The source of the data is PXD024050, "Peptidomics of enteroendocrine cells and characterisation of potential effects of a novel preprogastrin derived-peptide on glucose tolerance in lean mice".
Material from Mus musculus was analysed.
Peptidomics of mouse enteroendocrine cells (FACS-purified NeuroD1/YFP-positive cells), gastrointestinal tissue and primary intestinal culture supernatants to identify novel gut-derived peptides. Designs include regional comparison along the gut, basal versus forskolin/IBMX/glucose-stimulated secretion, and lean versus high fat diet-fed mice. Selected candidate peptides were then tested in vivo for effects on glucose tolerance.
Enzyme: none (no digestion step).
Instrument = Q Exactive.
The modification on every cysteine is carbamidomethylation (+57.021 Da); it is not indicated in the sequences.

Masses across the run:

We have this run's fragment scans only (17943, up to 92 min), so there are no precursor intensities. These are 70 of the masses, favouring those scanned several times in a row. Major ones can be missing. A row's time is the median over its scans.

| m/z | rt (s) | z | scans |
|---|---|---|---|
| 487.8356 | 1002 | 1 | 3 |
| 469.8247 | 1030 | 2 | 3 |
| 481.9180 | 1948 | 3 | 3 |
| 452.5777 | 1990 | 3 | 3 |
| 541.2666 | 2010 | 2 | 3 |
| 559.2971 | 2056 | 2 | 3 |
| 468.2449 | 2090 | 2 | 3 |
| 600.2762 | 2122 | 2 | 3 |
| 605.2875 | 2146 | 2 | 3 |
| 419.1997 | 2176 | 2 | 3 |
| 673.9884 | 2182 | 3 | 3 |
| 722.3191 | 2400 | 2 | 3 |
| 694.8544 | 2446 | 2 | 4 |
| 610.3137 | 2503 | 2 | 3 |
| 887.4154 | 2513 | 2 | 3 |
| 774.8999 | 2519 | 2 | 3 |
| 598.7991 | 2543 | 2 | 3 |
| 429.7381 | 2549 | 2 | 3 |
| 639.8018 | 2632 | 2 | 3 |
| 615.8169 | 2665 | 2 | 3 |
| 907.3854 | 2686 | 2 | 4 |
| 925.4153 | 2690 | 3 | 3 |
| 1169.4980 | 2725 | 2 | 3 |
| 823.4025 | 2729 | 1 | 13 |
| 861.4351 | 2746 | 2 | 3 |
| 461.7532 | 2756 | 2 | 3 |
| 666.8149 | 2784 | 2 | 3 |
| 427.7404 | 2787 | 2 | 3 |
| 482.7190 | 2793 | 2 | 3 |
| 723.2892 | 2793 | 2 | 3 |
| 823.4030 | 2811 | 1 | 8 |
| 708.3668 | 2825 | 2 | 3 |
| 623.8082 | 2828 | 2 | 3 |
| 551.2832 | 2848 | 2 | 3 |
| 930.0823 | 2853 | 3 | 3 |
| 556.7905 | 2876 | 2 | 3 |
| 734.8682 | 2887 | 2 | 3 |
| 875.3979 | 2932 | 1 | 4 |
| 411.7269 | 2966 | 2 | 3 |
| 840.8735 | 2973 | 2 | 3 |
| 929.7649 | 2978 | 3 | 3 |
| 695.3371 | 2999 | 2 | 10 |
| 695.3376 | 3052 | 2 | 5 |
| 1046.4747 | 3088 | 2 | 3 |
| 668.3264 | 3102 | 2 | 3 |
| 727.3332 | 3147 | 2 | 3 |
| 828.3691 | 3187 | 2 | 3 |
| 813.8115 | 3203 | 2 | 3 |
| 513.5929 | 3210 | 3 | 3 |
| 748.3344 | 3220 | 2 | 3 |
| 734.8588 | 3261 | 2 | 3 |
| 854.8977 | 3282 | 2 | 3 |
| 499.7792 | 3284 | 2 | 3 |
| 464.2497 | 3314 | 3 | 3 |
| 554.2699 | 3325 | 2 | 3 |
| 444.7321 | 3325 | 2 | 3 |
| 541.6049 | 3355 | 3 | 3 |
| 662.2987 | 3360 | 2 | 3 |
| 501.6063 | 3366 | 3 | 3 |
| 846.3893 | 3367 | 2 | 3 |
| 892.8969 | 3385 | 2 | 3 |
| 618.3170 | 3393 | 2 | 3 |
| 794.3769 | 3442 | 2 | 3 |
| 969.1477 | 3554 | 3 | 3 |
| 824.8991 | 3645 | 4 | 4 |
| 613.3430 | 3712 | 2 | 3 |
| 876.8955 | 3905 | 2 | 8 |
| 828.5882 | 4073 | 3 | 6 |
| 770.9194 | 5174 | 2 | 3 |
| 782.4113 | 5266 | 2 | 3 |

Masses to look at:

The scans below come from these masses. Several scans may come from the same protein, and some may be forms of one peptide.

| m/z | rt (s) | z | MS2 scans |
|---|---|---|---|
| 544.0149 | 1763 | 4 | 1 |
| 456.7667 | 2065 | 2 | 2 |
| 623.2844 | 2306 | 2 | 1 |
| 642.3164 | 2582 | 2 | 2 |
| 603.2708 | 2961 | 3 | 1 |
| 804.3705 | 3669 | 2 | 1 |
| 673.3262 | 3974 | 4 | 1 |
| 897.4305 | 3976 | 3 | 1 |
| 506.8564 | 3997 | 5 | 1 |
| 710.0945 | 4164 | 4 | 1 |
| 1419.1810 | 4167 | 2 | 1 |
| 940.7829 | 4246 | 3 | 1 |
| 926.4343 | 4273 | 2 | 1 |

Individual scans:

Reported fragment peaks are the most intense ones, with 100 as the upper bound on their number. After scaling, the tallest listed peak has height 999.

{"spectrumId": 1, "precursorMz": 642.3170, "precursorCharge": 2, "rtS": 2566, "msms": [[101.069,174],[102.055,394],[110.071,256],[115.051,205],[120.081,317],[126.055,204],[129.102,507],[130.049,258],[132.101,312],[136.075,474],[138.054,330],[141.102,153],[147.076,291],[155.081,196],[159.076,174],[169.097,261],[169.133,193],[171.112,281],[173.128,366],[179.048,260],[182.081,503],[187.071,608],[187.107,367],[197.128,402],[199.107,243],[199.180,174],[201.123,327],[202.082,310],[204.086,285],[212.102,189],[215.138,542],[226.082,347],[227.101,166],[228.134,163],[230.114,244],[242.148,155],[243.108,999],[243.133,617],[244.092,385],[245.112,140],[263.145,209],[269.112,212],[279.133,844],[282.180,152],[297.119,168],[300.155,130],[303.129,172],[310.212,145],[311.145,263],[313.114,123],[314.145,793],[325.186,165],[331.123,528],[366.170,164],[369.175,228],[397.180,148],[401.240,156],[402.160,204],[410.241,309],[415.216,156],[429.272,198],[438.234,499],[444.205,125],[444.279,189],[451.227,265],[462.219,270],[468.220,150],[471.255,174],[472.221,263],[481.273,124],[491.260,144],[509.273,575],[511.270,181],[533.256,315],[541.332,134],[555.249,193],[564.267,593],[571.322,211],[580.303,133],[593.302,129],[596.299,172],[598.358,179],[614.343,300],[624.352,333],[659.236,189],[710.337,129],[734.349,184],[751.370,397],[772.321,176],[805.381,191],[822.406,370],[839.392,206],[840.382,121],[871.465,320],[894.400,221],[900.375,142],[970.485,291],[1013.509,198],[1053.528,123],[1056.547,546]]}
Annotation: 101.07 imm(Q); 102.06 imm(E); 132.10 y1; 202.08 int. SGG; 226.08 b2-NH3; 243.11 b2; 243.13 y2-H2O; 244.09 int. GGE; 297.12 b3-NH3; 300.16 y3-H2O; 314.15 b3; 325.19 int. GPVA; 331.12 int. SGGE; 438.23 int. PSGPV; 444.21 y5-H2O; 462.22 y5; 509.27 int. PSGPVA; 533.26 y6; 555.25 b6; 734.35 b8-NH3; 751.37 b8; 805.38 b9-NH3; 822.41 b9; 970.49 y11
Leading candidate: NQAPSGPVASGGEL - fairly confident, 90%

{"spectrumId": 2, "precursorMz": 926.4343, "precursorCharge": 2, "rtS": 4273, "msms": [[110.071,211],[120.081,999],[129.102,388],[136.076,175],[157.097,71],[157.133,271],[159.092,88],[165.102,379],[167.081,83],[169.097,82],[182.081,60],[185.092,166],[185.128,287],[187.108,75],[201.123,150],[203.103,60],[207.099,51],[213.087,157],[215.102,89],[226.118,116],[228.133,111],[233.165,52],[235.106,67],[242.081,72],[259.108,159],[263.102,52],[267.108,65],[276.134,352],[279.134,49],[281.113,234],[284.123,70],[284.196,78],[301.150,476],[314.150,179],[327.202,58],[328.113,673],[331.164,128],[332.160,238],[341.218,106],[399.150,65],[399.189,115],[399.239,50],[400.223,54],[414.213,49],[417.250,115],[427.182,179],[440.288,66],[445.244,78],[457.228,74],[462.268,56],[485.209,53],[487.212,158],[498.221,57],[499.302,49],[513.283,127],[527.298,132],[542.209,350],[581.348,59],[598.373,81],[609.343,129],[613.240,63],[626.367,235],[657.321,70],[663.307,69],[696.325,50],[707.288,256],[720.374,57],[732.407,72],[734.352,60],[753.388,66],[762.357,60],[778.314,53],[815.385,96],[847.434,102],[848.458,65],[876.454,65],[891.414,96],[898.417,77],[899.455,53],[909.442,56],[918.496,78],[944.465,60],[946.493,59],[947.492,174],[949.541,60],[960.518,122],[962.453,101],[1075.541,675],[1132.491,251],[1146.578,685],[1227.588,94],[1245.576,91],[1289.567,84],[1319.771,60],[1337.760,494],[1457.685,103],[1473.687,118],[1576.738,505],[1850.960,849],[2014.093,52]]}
Annotation: 110.07 imm(H); 120.08 imm(F); 203.10 y2-H2O; 259.11 b2-NH3; 276.13 b2; 314.15 int. PSF-H2O; 332.16 int. PSF; 399.19 y8-H2O²⁺; 445.24 int. PSFI; 487.21 y4; 657.32 y6; 720.37 b6; 815.39 y8; 891.41 b8-NH3; 1132.49 y11; 1245.58 y12; 1576.74 y15
Leading candidate: FQPSFIGMESAGIHETT - fairly confident, 90%

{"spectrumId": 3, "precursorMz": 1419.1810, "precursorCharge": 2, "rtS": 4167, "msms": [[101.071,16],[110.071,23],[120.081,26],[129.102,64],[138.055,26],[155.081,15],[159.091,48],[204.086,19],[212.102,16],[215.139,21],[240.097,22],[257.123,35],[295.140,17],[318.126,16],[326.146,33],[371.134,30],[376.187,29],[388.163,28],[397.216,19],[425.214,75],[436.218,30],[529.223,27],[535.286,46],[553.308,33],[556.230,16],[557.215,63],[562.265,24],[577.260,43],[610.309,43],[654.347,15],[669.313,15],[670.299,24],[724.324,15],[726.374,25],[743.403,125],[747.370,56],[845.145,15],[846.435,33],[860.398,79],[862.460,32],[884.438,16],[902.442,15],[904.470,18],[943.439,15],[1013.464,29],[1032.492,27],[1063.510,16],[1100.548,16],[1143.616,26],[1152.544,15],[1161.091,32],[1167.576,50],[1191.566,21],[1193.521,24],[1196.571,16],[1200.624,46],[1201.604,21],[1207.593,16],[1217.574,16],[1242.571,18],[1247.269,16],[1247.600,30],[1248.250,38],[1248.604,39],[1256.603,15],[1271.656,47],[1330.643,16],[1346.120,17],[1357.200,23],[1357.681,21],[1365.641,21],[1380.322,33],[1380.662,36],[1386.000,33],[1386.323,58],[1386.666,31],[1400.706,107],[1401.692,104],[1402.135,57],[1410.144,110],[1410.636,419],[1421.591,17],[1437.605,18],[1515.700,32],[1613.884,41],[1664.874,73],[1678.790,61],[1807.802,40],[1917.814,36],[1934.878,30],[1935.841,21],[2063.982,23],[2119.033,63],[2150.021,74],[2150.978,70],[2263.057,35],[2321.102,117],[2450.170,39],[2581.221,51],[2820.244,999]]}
Annotation: 101.07 a1; 110.07 imm(H); 120.08 imm(F); 159.09 imm(W); 240.10 b2-NH3; 257.12 b2; 371.13 b3-NH3; 388.16 b3; 556.23 b4-H2O; 557.22 b4-NH3; 610.31 y4; 669.31 b5-H2O; 670.30 b5-NH3; 747.37 y5; 846.44 y6; 884.44 b7-H2O; 902.44 b7; 1032.49 y17²⁺; 1143.62 y9; 1200.62 y10; 1247.60 b21-H2O²⁺; 1256.60 b21²⁺; 1271.66 y11; 1346.12 y22-H2O²⁺; 1400.71 y12; 1410.14 parent-H2O²⁺; 1410.64 parent-NH3²⁺; 1678.79 y14; 2063.98 y17; 2450.17 y20; 2581.22 y21
Leading candidate: QQMWISKQEYDEAGPSIVHRKCF - confident, 99%

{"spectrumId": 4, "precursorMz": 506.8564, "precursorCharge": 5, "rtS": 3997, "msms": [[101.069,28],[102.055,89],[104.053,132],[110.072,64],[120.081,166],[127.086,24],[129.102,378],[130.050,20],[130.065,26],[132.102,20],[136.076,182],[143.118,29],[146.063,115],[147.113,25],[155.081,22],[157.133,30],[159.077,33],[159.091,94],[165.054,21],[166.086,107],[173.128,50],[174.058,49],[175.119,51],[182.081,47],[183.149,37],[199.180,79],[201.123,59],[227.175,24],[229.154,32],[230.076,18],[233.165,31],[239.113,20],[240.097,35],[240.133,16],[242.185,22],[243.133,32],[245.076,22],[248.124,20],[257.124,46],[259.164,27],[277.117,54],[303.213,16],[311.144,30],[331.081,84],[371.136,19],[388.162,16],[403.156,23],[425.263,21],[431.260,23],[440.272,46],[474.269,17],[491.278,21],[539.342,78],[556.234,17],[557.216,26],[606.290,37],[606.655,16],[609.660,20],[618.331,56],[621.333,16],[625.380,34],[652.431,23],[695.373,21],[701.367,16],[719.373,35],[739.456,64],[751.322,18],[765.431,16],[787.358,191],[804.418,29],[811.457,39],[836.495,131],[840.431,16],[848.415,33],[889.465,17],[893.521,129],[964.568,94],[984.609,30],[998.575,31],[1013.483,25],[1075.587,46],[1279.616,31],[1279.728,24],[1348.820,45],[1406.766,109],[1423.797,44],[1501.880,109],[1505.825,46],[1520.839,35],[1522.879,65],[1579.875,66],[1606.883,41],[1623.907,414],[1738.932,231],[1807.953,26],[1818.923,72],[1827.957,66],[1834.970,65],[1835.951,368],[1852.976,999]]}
Relative to scan 3, this peptide measures about 307.10 Da lighter. Recurring here: that scan's b2 and b3. Moved by the same mass: scan 3's y4 to 303.21 (y2 here), y5 to 440.27 (y3 here), y6 to 539.34 (y4 here), y10 to 893.52 (y8 here), y11 to 964.57 (y9 here).
Annotation: 102.06 imm(E); 104.05 imm(M); 110.07 imm(H); 129.10 y1-H2O; 136.08 imm(Y); 147.11 y1; 159.09 imm(W); 239.11 b2-H2O; 240.10 b2-NH3; 257.12 b2; 303.21 y2; 371.14 b3-NH3; 388.16 b3; 440.27 y3; 474.27 y9-NH3²⁺; 539.34 y4; 556.23 b4-H2O; 557.22 b4-NH3; 652.43 y5; 739.46 y6; 893.52 y8; 964.57 y9; 1013.48 b8-NH3; 1075.59 y10-H2O
Leading candidate: QQMWISKQEYDEAGPSIVHRK - confident, 99%

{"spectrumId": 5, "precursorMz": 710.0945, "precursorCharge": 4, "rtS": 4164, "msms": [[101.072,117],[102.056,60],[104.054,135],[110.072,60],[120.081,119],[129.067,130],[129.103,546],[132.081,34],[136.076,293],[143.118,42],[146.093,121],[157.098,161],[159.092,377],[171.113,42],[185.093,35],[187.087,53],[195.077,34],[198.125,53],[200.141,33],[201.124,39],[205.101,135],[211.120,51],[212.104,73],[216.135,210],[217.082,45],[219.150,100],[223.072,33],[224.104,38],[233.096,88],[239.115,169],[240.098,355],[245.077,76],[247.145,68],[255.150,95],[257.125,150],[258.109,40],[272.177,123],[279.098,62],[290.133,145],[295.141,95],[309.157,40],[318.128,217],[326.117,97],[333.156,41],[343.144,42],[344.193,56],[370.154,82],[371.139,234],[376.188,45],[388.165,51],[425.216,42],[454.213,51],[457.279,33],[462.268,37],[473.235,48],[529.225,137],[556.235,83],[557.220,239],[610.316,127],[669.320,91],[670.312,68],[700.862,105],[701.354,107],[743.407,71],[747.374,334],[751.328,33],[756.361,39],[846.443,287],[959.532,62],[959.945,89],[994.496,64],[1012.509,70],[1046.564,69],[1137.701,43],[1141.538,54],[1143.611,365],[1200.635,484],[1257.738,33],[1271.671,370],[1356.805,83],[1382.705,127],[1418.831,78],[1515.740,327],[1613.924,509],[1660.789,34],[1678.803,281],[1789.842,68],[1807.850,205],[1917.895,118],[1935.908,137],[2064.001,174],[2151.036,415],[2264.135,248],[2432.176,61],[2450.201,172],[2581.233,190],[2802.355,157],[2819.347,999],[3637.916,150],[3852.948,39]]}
The same neutral mass as scan 3, at another charge and at about the same time. The peaks in common include scan 3's y6, y9, y10, y11, y14, y17, y20 and y21.
Annotation: 101.07 a1; 102.06 imm(E); 104.05 imm(M); 110.07 imm(H); 120.08 imm(F); 129.07 int. AG; 136.08 imm(Y); 157.10 int. PS-CO; 159.09 imm(W); 185.09 int. PS; 198.13 int. SK-H2O; 201.12 int. IS; 216.14 int. SK; 217.08 int. DE-CO; 239.12 b2-H2O; 240.10 b2-NH3; 245.08 int. DE; 257.13 b2; 258.11 int. QE; 279.10 int. YD; 290.13 int. MW-CO; 318.13 int. MW; 326.12 y2; 344.19 int. SKQ; 370.15 b3-H2O; 371.14 b3-NH3; 388.17 b3; 454.21 y3; 457.28 int. ISKQ; 473.24 int. SKQE; 556.24 b4-H2O; 557.22 b4-NH3; 610.32 y4; 669.32 b5-H2O; 700.86 y12²⁺; 747.37 y5; 846.44 y6; 959.53 y7; 959.95 y16-NH3²⁺; 1012.51 b8-H2O; 1046.56 y8; 1143.61 y9; 1200.64 y10; 1271.67 y11; 1382.71 y12-H2O; 1515.74 y13; 1660.79 y14-H2O; 1678.80 y14; 1789.84 y15-H2O; 1807.85 y15; 1917.90 y16-H2O; 1935.91 y16; 2064.00 y17; 2151.04 y18; 2264.14 y19; 2432.18 y20-H2O; 2450.20 y20; 2581.23 y21
Leading candidate: QQMWISKQEYDEAGPSIVHRKCF - confident, 99%

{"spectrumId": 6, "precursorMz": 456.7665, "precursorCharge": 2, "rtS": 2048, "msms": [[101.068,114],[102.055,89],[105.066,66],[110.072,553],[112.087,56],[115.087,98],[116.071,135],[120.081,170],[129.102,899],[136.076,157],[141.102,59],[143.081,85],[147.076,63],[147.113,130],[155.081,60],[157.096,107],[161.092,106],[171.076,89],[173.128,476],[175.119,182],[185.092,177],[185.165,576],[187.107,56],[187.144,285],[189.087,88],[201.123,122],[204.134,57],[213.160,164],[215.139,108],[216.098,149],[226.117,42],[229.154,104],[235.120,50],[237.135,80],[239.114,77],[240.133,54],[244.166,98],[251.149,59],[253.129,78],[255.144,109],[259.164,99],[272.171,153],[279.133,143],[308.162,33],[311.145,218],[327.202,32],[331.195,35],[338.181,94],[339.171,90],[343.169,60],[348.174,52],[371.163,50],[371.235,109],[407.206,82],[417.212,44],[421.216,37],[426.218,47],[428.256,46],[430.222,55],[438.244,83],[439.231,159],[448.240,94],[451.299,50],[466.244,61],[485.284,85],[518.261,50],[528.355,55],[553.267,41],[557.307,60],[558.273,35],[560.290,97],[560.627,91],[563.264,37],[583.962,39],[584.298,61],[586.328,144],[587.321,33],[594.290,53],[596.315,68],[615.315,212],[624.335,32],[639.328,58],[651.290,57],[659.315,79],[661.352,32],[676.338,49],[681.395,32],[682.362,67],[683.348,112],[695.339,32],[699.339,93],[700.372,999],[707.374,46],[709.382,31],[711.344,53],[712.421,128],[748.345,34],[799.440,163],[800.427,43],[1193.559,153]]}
Annotation: 112.09 imm(R-NH3); 175.12 y1; 185.17 a2; 213.16 b2; 255.14 y2-NH3; 272.17 y2; 327.20 b3; 371.24 y3; 485.28 y4; 586.33 y5; 624.34 b6-NH3; 682.36 y6-H2O; 683.35 y6-NH3; 700.37 y6; 799.44 y7
Leading candidate: IVNTNVPR - confident, 99%

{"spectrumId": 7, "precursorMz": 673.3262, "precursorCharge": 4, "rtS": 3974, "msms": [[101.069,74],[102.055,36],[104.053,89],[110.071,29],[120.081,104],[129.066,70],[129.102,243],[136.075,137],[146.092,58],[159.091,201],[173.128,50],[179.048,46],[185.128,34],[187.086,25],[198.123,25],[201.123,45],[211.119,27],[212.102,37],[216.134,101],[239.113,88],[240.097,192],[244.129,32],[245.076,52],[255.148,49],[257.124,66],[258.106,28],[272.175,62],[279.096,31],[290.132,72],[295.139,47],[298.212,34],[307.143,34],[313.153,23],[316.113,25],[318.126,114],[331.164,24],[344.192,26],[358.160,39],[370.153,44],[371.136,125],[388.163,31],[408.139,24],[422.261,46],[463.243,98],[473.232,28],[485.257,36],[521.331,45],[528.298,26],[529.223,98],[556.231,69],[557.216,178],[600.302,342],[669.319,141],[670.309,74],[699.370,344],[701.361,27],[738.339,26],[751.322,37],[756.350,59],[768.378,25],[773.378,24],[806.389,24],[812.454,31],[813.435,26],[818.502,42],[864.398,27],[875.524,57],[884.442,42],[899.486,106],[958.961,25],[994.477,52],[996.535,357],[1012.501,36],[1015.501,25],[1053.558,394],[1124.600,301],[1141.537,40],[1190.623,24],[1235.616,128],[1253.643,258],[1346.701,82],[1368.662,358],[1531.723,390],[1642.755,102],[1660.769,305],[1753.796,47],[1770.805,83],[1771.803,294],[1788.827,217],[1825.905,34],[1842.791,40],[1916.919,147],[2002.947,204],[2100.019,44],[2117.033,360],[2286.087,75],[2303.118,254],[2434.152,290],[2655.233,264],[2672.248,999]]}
Compared with scan 3, the neutral mass is about 147.07 Da lighter. Shared peaks include that scan's b2 and b3. Shifted by that mass: that scan's y4 to 463.24 (y3 here), y5 to 600.30 (y4 here), y6 to 699.37 (y5 here), y9 to 996.54 (y8 here), y10 to 1053.56 (y9 here).
Annotation: 101.07 a1; 102.06 imm(E); 104.05 imm(M); 110.07 imm(H); 129.07 int. AG; 136.08 imm(Y); 159.09 imm(W); 173.13 int. IS-CO; 179.05 y1; 198.12 int. SK-H2O; 201.12 int. IS; 216.13 int. SK; 239.11 b2-H2O; 240.10 b2-NH3; 245.08 int. DE; 257.12 b2; 258.11 int. QE; 279.10 int. YD; 290.13 int. MW-CO; 307.14 y2; 316.11 int. DEA; 318.13 int. MW; 344.19 int. SKQ; 370.15 b3-H2O; 371.14 b3-NH3; 388.16 b3; 408.14 int. EYD; 422.26 int. HRK; 463.24 y3; 473.23 int. SKQE; 521.33 int. VHRK; 556.23 b4-H2O; 557.22 b4-NH3; 600.30 y4; 669.32 b5-H2O; 699.37 y5; 756.35 b6-H2O; 768.38 y19³⁺; 812.45 y6; 884.44 b7-H2O; 899.49 y7; 958.96 y16²⁺; 996.54 y8; 1012.50 b8-H2O; 1053.56 y9; 1124.60 y10; 1141.54 b9-H2O; 1235.62 y11-H2O; 1253.64 y11; 1368.66 y12; 1531.72 y13; 1642.76 y14-H2O; 1660.77 y14; 1770.81 y15-H2O; 1771.80 y15-NH3; 1788.83 y15; 1916.92 y16; 2100.02 y18-NH3; 2117.03 y18; 2286.09 y19-NH3; 2303.12 y19; 2434.15 y20
Leading candidate: QQMWISKQEYDEAGPSIVHRKC - confident, 99%

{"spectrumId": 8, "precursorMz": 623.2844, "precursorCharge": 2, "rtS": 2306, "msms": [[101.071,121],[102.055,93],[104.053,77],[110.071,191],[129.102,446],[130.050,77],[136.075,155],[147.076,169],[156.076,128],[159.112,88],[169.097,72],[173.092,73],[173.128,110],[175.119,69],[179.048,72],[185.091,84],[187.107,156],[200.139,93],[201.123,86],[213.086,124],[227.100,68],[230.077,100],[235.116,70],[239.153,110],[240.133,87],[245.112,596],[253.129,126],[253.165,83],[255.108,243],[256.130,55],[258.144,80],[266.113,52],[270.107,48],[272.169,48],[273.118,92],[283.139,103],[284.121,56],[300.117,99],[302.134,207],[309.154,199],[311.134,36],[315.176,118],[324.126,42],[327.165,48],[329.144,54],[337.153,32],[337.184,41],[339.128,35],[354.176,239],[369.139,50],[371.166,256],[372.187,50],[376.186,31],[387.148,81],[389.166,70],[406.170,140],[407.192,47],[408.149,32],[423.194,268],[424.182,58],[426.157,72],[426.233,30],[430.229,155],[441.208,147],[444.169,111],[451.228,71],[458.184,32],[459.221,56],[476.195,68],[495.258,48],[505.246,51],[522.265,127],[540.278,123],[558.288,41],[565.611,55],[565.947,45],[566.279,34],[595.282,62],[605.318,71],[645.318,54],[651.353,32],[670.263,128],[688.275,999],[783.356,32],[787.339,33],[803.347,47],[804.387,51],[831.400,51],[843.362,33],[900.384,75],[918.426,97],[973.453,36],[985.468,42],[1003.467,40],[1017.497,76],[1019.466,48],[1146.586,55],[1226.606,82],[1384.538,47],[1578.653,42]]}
Annotation: 102.06 imm(E); 130.05 y1-H2O; 227.10 y2-H2O; 240.13 int. ASV-H2O; 245.11 y2; 255.11 b3-H2O; 258.14 int. ASV; 273.12 b3; 284.12 y3-H2O; 300.12 int. PDS; 302.13 y3; 329.14 int. SSGP; 354.18 b4-H2O; 372.19 b4; 387.15 int. PDSS; 389.17 y4; 441.21 b5-H2O; 444.17 int. PDSSG; 458.18 y5-H2O; 459.22 b5; 476.20 y5; 540.28 b6-H2O; 558.29 b6; 670.26 y7-H2O; 688.28 y7; 787.34 y8; 973.45 y10
Leading candidate: NASVSVPDSSGPE - confident, 99%

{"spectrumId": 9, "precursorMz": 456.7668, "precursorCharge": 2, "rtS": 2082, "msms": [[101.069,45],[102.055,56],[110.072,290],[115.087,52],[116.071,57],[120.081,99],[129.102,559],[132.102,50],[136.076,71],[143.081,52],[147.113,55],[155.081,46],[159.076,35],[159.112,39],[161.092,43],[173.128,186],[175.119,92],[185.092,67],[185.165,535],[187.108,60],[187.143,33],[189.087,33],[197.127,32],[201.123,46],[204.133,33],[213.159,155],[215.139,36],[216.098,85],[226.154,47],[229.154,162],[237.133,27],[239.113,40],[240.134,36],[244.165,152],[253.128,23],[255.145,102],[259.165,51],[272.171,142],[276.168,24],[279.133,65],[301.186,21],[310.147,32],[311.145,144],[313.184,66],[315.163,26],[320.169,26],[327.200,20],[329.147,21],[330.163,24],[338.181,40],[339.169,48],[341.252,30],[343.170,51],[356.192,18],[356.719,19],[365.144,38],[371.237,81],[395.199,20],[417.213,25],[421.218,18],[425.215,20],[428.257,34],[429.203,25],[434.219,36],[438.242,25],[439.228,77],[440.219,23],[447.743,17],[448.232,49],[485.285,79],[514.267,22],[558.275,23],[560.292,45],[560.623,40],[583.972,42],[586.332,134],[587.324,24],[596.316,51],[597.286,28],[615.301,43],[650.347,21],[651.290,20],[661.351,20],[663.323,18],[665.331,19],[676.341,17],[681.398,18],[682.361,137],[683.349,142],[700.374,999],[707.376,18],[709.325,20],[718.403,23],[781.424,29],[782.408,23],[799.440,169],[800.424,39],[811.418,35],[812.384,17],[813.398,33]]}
Same precursor as scan 6. Recurring here: that scan's b3, y1, y2, y3, y4, y5, y6 and y7.
Annotation: 175.12 y1; 185.17 a2; 213.16 b2; 255.15 y2-NH3; 272.17 y2; 327.20 b3; 371.24 y3; 428.26 b4; 485.29 y4; 586.33 y5; 682.36 y6-H2O; 683.35 y6-NH3; 700.37 y6; 781.42 y7-H2O; 782.41 y7-NH3; 799.44 y7
Leading candidate: IVNTNVPR - confident, 98%

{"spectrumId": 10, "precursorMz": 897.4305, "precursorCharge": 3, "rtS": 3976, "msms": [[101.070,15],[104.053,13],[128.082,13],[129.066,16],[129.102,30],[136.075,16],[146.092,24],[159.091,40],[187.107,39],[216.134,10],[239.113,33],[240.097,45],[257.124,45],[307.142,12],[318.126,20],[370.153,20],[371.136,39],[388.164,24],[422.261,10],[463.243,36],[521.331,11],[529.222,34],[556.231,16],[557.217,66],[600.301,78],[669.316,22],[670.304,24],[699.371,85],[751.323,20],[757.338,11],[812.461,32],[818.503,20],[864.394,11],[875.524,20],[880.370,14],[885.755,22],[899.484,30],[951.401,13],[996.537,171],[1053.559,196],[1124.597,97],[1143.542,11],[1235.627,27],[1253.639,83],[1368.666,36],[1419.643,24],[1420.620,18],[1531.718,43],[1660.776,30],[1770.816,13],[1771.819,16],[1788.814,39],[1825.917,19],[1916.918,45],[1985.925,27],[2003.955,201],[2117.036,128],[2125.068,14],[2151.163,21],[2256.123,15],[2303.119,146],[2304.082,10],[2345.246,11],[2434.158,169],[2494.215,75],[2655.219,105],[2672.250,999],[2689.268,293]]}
Same neutral mass as scan 7, in a different charge state and at about the same time. Recurring here: scan 7's y12, y13, y14, y15, y16, y18, y19 and y20.
Annotation: 101.07 a1; 104.05 imm(M); 129.07 int. AG; 136.08 imm(Y); 159.09 imm(W); 216.13 int. SK; 239.11 b2-H2O; 240.10 b2-NH3; 257.12 b2; 307.14 y2; 318.13 int. MW; 370.15 b3-H2O; 371.14 b3-NH3; 388.16 b3; 422.26 int. HRK; 463.24 y3; 521.33 int. VHRK; 556.23 b4-H2O; 557.22 b4-NH3; 600.30 y4; 669.32 b5-H2O; 670.30 b5-NH3; 699.37 y5; 757.34 b6-NH3; 812.46 y6; 899.48 y7; 996.54 y8; 1053.56 y9; 1124.60 y10; 1143.54 y19-NH3²⁺; 1235.63 y11-H2O; 1253.64 y11; 1368.67 y12; 1419.64 b11-H2O; 1420.62 b11-NH3; 1531.72 y13; 1660.78 y14; 1770.82 y15-H2O; 1771.82 y15-H2O M+1; 1788.81 y15; 1916.92 y16; 2003.96 y17; 2117.04 y18; 2303.12 y19; 2434.16 y20; 2494.22 b21-H2O
Leading candidate: QQMWISKQEYDEAGPSIVHRKC - confident, 99%

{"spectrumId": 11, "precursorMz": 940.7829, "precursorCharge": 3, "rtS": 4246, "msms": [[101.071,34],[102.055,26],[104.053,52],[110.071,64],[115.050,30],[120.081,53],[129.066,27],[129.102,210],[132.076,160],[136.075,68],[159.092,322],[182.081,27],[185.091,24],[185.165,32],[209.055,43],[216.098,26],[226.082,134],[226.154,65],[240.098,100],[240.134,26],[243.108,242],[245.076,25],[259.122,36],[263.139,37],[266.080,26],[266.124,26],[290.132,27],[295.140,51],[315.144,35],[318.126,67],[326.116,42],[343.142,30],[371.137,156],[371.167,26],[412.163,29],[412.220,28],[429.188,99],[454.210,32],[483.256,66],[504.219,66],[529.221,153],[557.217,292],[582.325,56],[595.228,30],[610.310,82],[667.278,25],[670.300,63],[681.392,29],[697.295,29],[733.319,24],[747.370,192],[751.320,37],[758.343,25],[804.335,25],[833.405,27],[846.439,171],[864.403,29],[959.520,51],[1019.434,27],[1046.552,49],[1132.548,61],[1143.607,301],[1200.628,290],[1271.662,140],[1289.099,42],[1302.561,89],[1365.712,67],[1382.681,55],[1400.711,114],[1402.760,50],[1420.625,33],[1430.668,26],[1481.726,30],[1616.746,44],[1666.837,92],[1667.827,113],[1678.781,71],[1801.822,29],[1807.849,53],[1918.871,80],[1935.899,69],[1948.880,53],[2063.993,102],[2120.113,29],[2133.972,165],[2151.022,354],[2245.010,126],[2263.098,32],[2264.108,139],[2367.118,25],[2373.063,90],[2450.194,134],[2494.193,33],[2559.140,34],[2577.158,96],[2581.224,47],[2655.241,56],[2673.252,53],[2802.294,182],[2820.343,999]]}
Compared with scan 3, the neutral mass is about 17.02 Da lighter. Recurring here: scan 3's y6, y9, y10, y11, y12, y17, y20 and y21. Moved by the same mass: scan 3's b2 to 240.10, b3 to 371.14.
Annotation: 101.07 imm(Q); 102.06 imm(E); 104.05 imm(M); 110.07 imm(H); 120.08 imm(F); 129.07 int. AG; 136.08 imm(Y); 159.09 imm(W); 185.09 int. PS; 240.10 b2; 245.08 int. DE; 290.13 int. MW-CO; 318.13 int. MW; 326.12 y2; 343.14 a3; 371.14 b3; 454.21 y3; 529.22 a4; 557.22 b4; 610.31 y4; 670.30 b5; 747.37 y5; 846.44 y6; 959.52 y7; 1046.55 y8; 1132.55 y19²⁺; 1143.61 y9; 1200.63 y10; 1271.66 y11; 1400.71 y12; 1420.63 b11; 1807.85 y15; 1918.87 y16-NH3; 1935.90 y16; 2063.99 y17; 2151.02 y18; 2264.11 y19; 2367.12 b20; 2450.19 y20; 2581.22 y21; 2655.24 b22
Leading candidate: (pyro)-QQMWISKQEYDEAGPSIVHRKCF - confident, 99%

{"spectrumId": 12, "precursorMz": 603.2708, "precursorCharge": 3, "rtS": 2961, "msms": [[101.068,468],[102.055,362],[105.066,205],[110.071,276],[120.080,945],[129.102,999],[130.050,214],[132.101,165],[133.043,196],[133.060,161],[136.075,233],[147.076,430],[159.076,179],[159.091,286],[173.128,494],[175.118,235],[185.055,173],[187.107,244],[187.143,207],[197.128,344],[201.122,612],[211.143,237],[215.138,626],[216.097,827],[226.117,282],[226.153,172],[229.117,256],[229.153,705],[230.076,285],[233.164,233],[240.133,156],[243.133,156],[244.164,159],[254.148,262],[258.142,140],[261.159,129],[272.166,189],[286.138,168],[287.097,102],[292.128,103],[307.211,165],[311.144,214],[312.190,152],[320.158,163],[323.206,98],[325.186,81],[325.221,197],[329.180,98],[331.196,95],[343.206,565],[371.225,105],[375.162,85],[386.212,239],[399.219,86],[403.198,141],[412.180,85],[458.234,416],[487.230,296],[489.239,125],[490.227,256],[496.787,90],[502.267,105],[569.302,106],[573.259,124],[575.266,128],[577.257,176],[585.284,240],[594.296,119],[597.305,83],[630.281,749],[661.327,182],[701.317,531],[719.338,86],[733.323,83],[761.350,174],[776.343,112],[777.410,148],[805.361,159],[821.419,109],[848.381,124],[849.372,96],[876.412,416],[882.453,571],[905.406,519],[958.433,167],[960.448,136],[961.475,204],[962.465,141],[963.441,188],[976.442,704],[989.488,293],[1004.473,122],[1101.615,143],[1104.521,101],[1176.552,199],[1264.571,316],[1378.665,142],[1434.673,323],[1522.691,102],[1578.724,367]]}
Annotation: 120.08 imm(F); 133.04 imm(C(cam)); 175.12 y1; 230.08 b2; 240.13 int. SGL-H2O; 258.14 int. SGL; 287.10 b3; 343.21 y3; 458.23 y4; 573.26 y5; 630.28 y6; 701.32 y7; 761.35 y15²⁺; 848.38 y8; 905.41 y9; 958.43 y10-H2O; 976.44 y10; 1264.57 y12; 1434.67 y14; 1578.72 y16
Leading candidate: DNGSGLCKAGFAGDDAPR - confident, 99%

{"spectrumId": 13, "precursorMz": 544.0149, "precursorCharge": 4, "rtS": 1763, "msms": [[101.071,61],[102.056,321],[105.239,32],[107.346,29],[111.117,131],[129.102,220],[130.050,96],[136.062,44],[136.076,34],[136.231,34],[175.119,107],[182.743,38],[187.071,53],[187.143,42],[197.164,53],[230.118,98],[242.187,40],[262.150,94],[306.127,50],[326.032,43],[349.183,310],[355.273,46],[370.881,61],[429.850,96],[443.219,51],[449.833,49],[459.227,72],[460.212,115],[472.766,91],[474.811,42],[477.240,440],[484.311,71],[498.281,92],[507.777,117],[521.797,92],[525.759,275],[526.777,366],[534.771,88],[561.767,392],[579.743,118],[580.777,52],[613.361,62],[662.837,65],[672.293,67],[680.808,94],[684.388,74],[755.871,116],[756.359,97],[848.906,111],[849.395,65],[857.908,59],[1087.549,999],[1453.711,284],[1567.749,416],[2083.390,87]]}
Annotation: 101.07 imm(Q); 102.06 imm(E); 175.12 y1; 230.12 y4-H2O²⁺; 242.19 b2; 262.15 y2; 349.18 y3; 355.27 b3; 459.23 y4-H2O; 460.21 y4-NH3; 477.24 y4; 484.31 b4; 613.36 b5; 662.84 b11²⁺; 672.29 y12-NH3²⁺; 680.81 y12²⁺; 684.39 b6; 755.87 b13²⁺; 848.91 b15²⁺; 1453.71 b12; 1567.75 b14
Leading candidate: KLLEEAEERPEEGGEQSSR - confident, 99%

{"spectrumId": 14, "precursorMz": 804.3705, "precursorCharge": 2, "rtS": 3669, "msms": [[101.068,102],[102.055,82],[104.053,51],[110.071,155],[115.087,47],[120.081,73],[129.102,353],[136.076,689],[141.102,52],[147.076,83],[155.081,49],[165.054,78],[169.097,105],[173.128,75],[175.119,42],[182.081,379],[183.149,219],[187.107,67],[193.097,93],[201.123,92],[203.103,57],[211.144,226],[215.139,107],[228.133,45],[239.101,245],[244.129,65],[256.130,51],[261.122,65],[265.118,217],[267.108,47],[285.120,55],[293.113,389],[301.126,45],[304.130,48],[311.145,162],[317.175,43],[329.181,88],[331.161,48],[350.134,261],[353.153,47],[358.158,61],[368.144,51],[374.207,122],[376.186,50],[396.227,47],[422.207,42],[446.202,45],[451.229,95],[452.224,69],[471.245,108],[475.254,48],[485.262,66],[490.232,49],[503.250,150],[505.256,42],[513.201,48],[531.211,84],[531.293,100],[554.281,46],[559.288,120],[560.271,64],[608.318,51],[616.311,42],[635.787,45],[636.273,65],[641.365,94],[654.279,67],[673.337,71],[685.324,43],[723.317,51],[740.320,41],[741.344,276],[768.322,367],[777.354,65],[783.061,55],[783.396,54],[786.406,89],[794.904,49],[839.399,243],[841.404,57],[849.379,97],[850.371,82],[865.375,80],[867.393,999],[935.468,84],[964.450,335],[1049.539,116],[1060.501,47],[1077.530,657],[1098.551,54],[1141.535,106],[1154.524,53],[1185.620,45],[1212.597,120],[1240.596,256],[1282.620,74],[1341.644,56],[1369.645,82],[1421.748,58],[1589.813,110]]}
Annotation: 102.06 imm(E); 110.07 imm(H); 136.08 imm(Y); 173.13 int. VT-CO; 182.08 y1; 183.15 int. PI-CO; 201.12 int. VT; 211.14 int. PI; 239.10 y2; 265.12 int. YE-CO; 293.11 int. YE; 350.13 y3-H2O; 368.14 y3; 374.21 int. PIY; 452.22 int. VTHN; 503.25 int. PIYE; 513.20 y4-H2O; 531.21 y4; 560.27 int. PIYEG; 636.27 b7-H2O; 654.28 b7; 685.32 b13²⁺; 741.34 y6; 768.32 b8; 839.40 a9; 849.38 b9-H2O; 850.37 b9-NH3; 867.39 b9; 964.45 b10; 1049.54 a11; 1060.50 b11-NH3; 1077.53 b11; 1212.60 a12; 1240.60 b12; 1341.64 a13; 1369.65 b13
Leading candidate: SGDGVTHNVPIYEGY - confident, 99%

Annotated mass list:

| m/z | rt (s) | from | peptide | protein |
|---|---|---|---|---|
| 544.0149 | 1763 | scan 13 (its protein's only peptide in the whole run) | KLLEEAEERPEEGGEQSSR | Akap9 (rests on one peptide) |
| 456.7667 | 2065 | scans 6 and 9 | IVNTNVPR | Mif |
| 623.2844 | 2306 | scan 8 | NASVSVPDSSGPE | Hnrnpk |
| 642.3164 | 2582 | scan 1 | NQAPSGPVASGGEL | Clint1 |
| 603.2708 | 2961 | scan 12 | DNGSGLCKAGFAGDDAPR | Acta2 (or a close relative) |
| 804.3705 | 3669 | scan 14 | SGDGVTHNVPIYEGY | Acta2 (or a close relative) |
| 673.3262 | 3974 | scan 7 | QQMWISKQEYDEAGPSIVHRKC | Acta2 (or a close relative) |
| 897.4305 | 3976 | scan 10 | QQMWISKQEYDEAGPSIVHRKC | Acta2 (or a close relative) |
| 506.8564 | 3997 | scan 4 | QQMWISKQEYDEAGPSIVHRK | Acta2 (or a close relative) |
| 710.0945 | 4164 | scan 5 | QQMWISKQEYDEAGPSIVHRKCF | Acta2 (or a close relative) |
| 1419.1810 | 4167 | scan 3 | QQMWISKQEYDEAGPSIVHRKCF | Acta2 (or a close relative) |
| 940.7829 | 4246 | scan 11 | (pyro)-QQMWISKQEYDEAGPSIVHRKCF | Acta2 (or a close relative) |
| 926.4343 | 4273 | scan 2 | FQPSFIGMESAGIHETT | Acta2 (or a close relative) |

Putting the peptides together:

- Scans 2, 3, 4, 5, 7, 10, 11, 12 and 14: 6 peptides of Actin, aortic smooth muscle (Acta2, P62737). These scans cover residues 13-30, 157-171, 264-280 and 355-377 of its 377 residues. Each could also come from a close relative.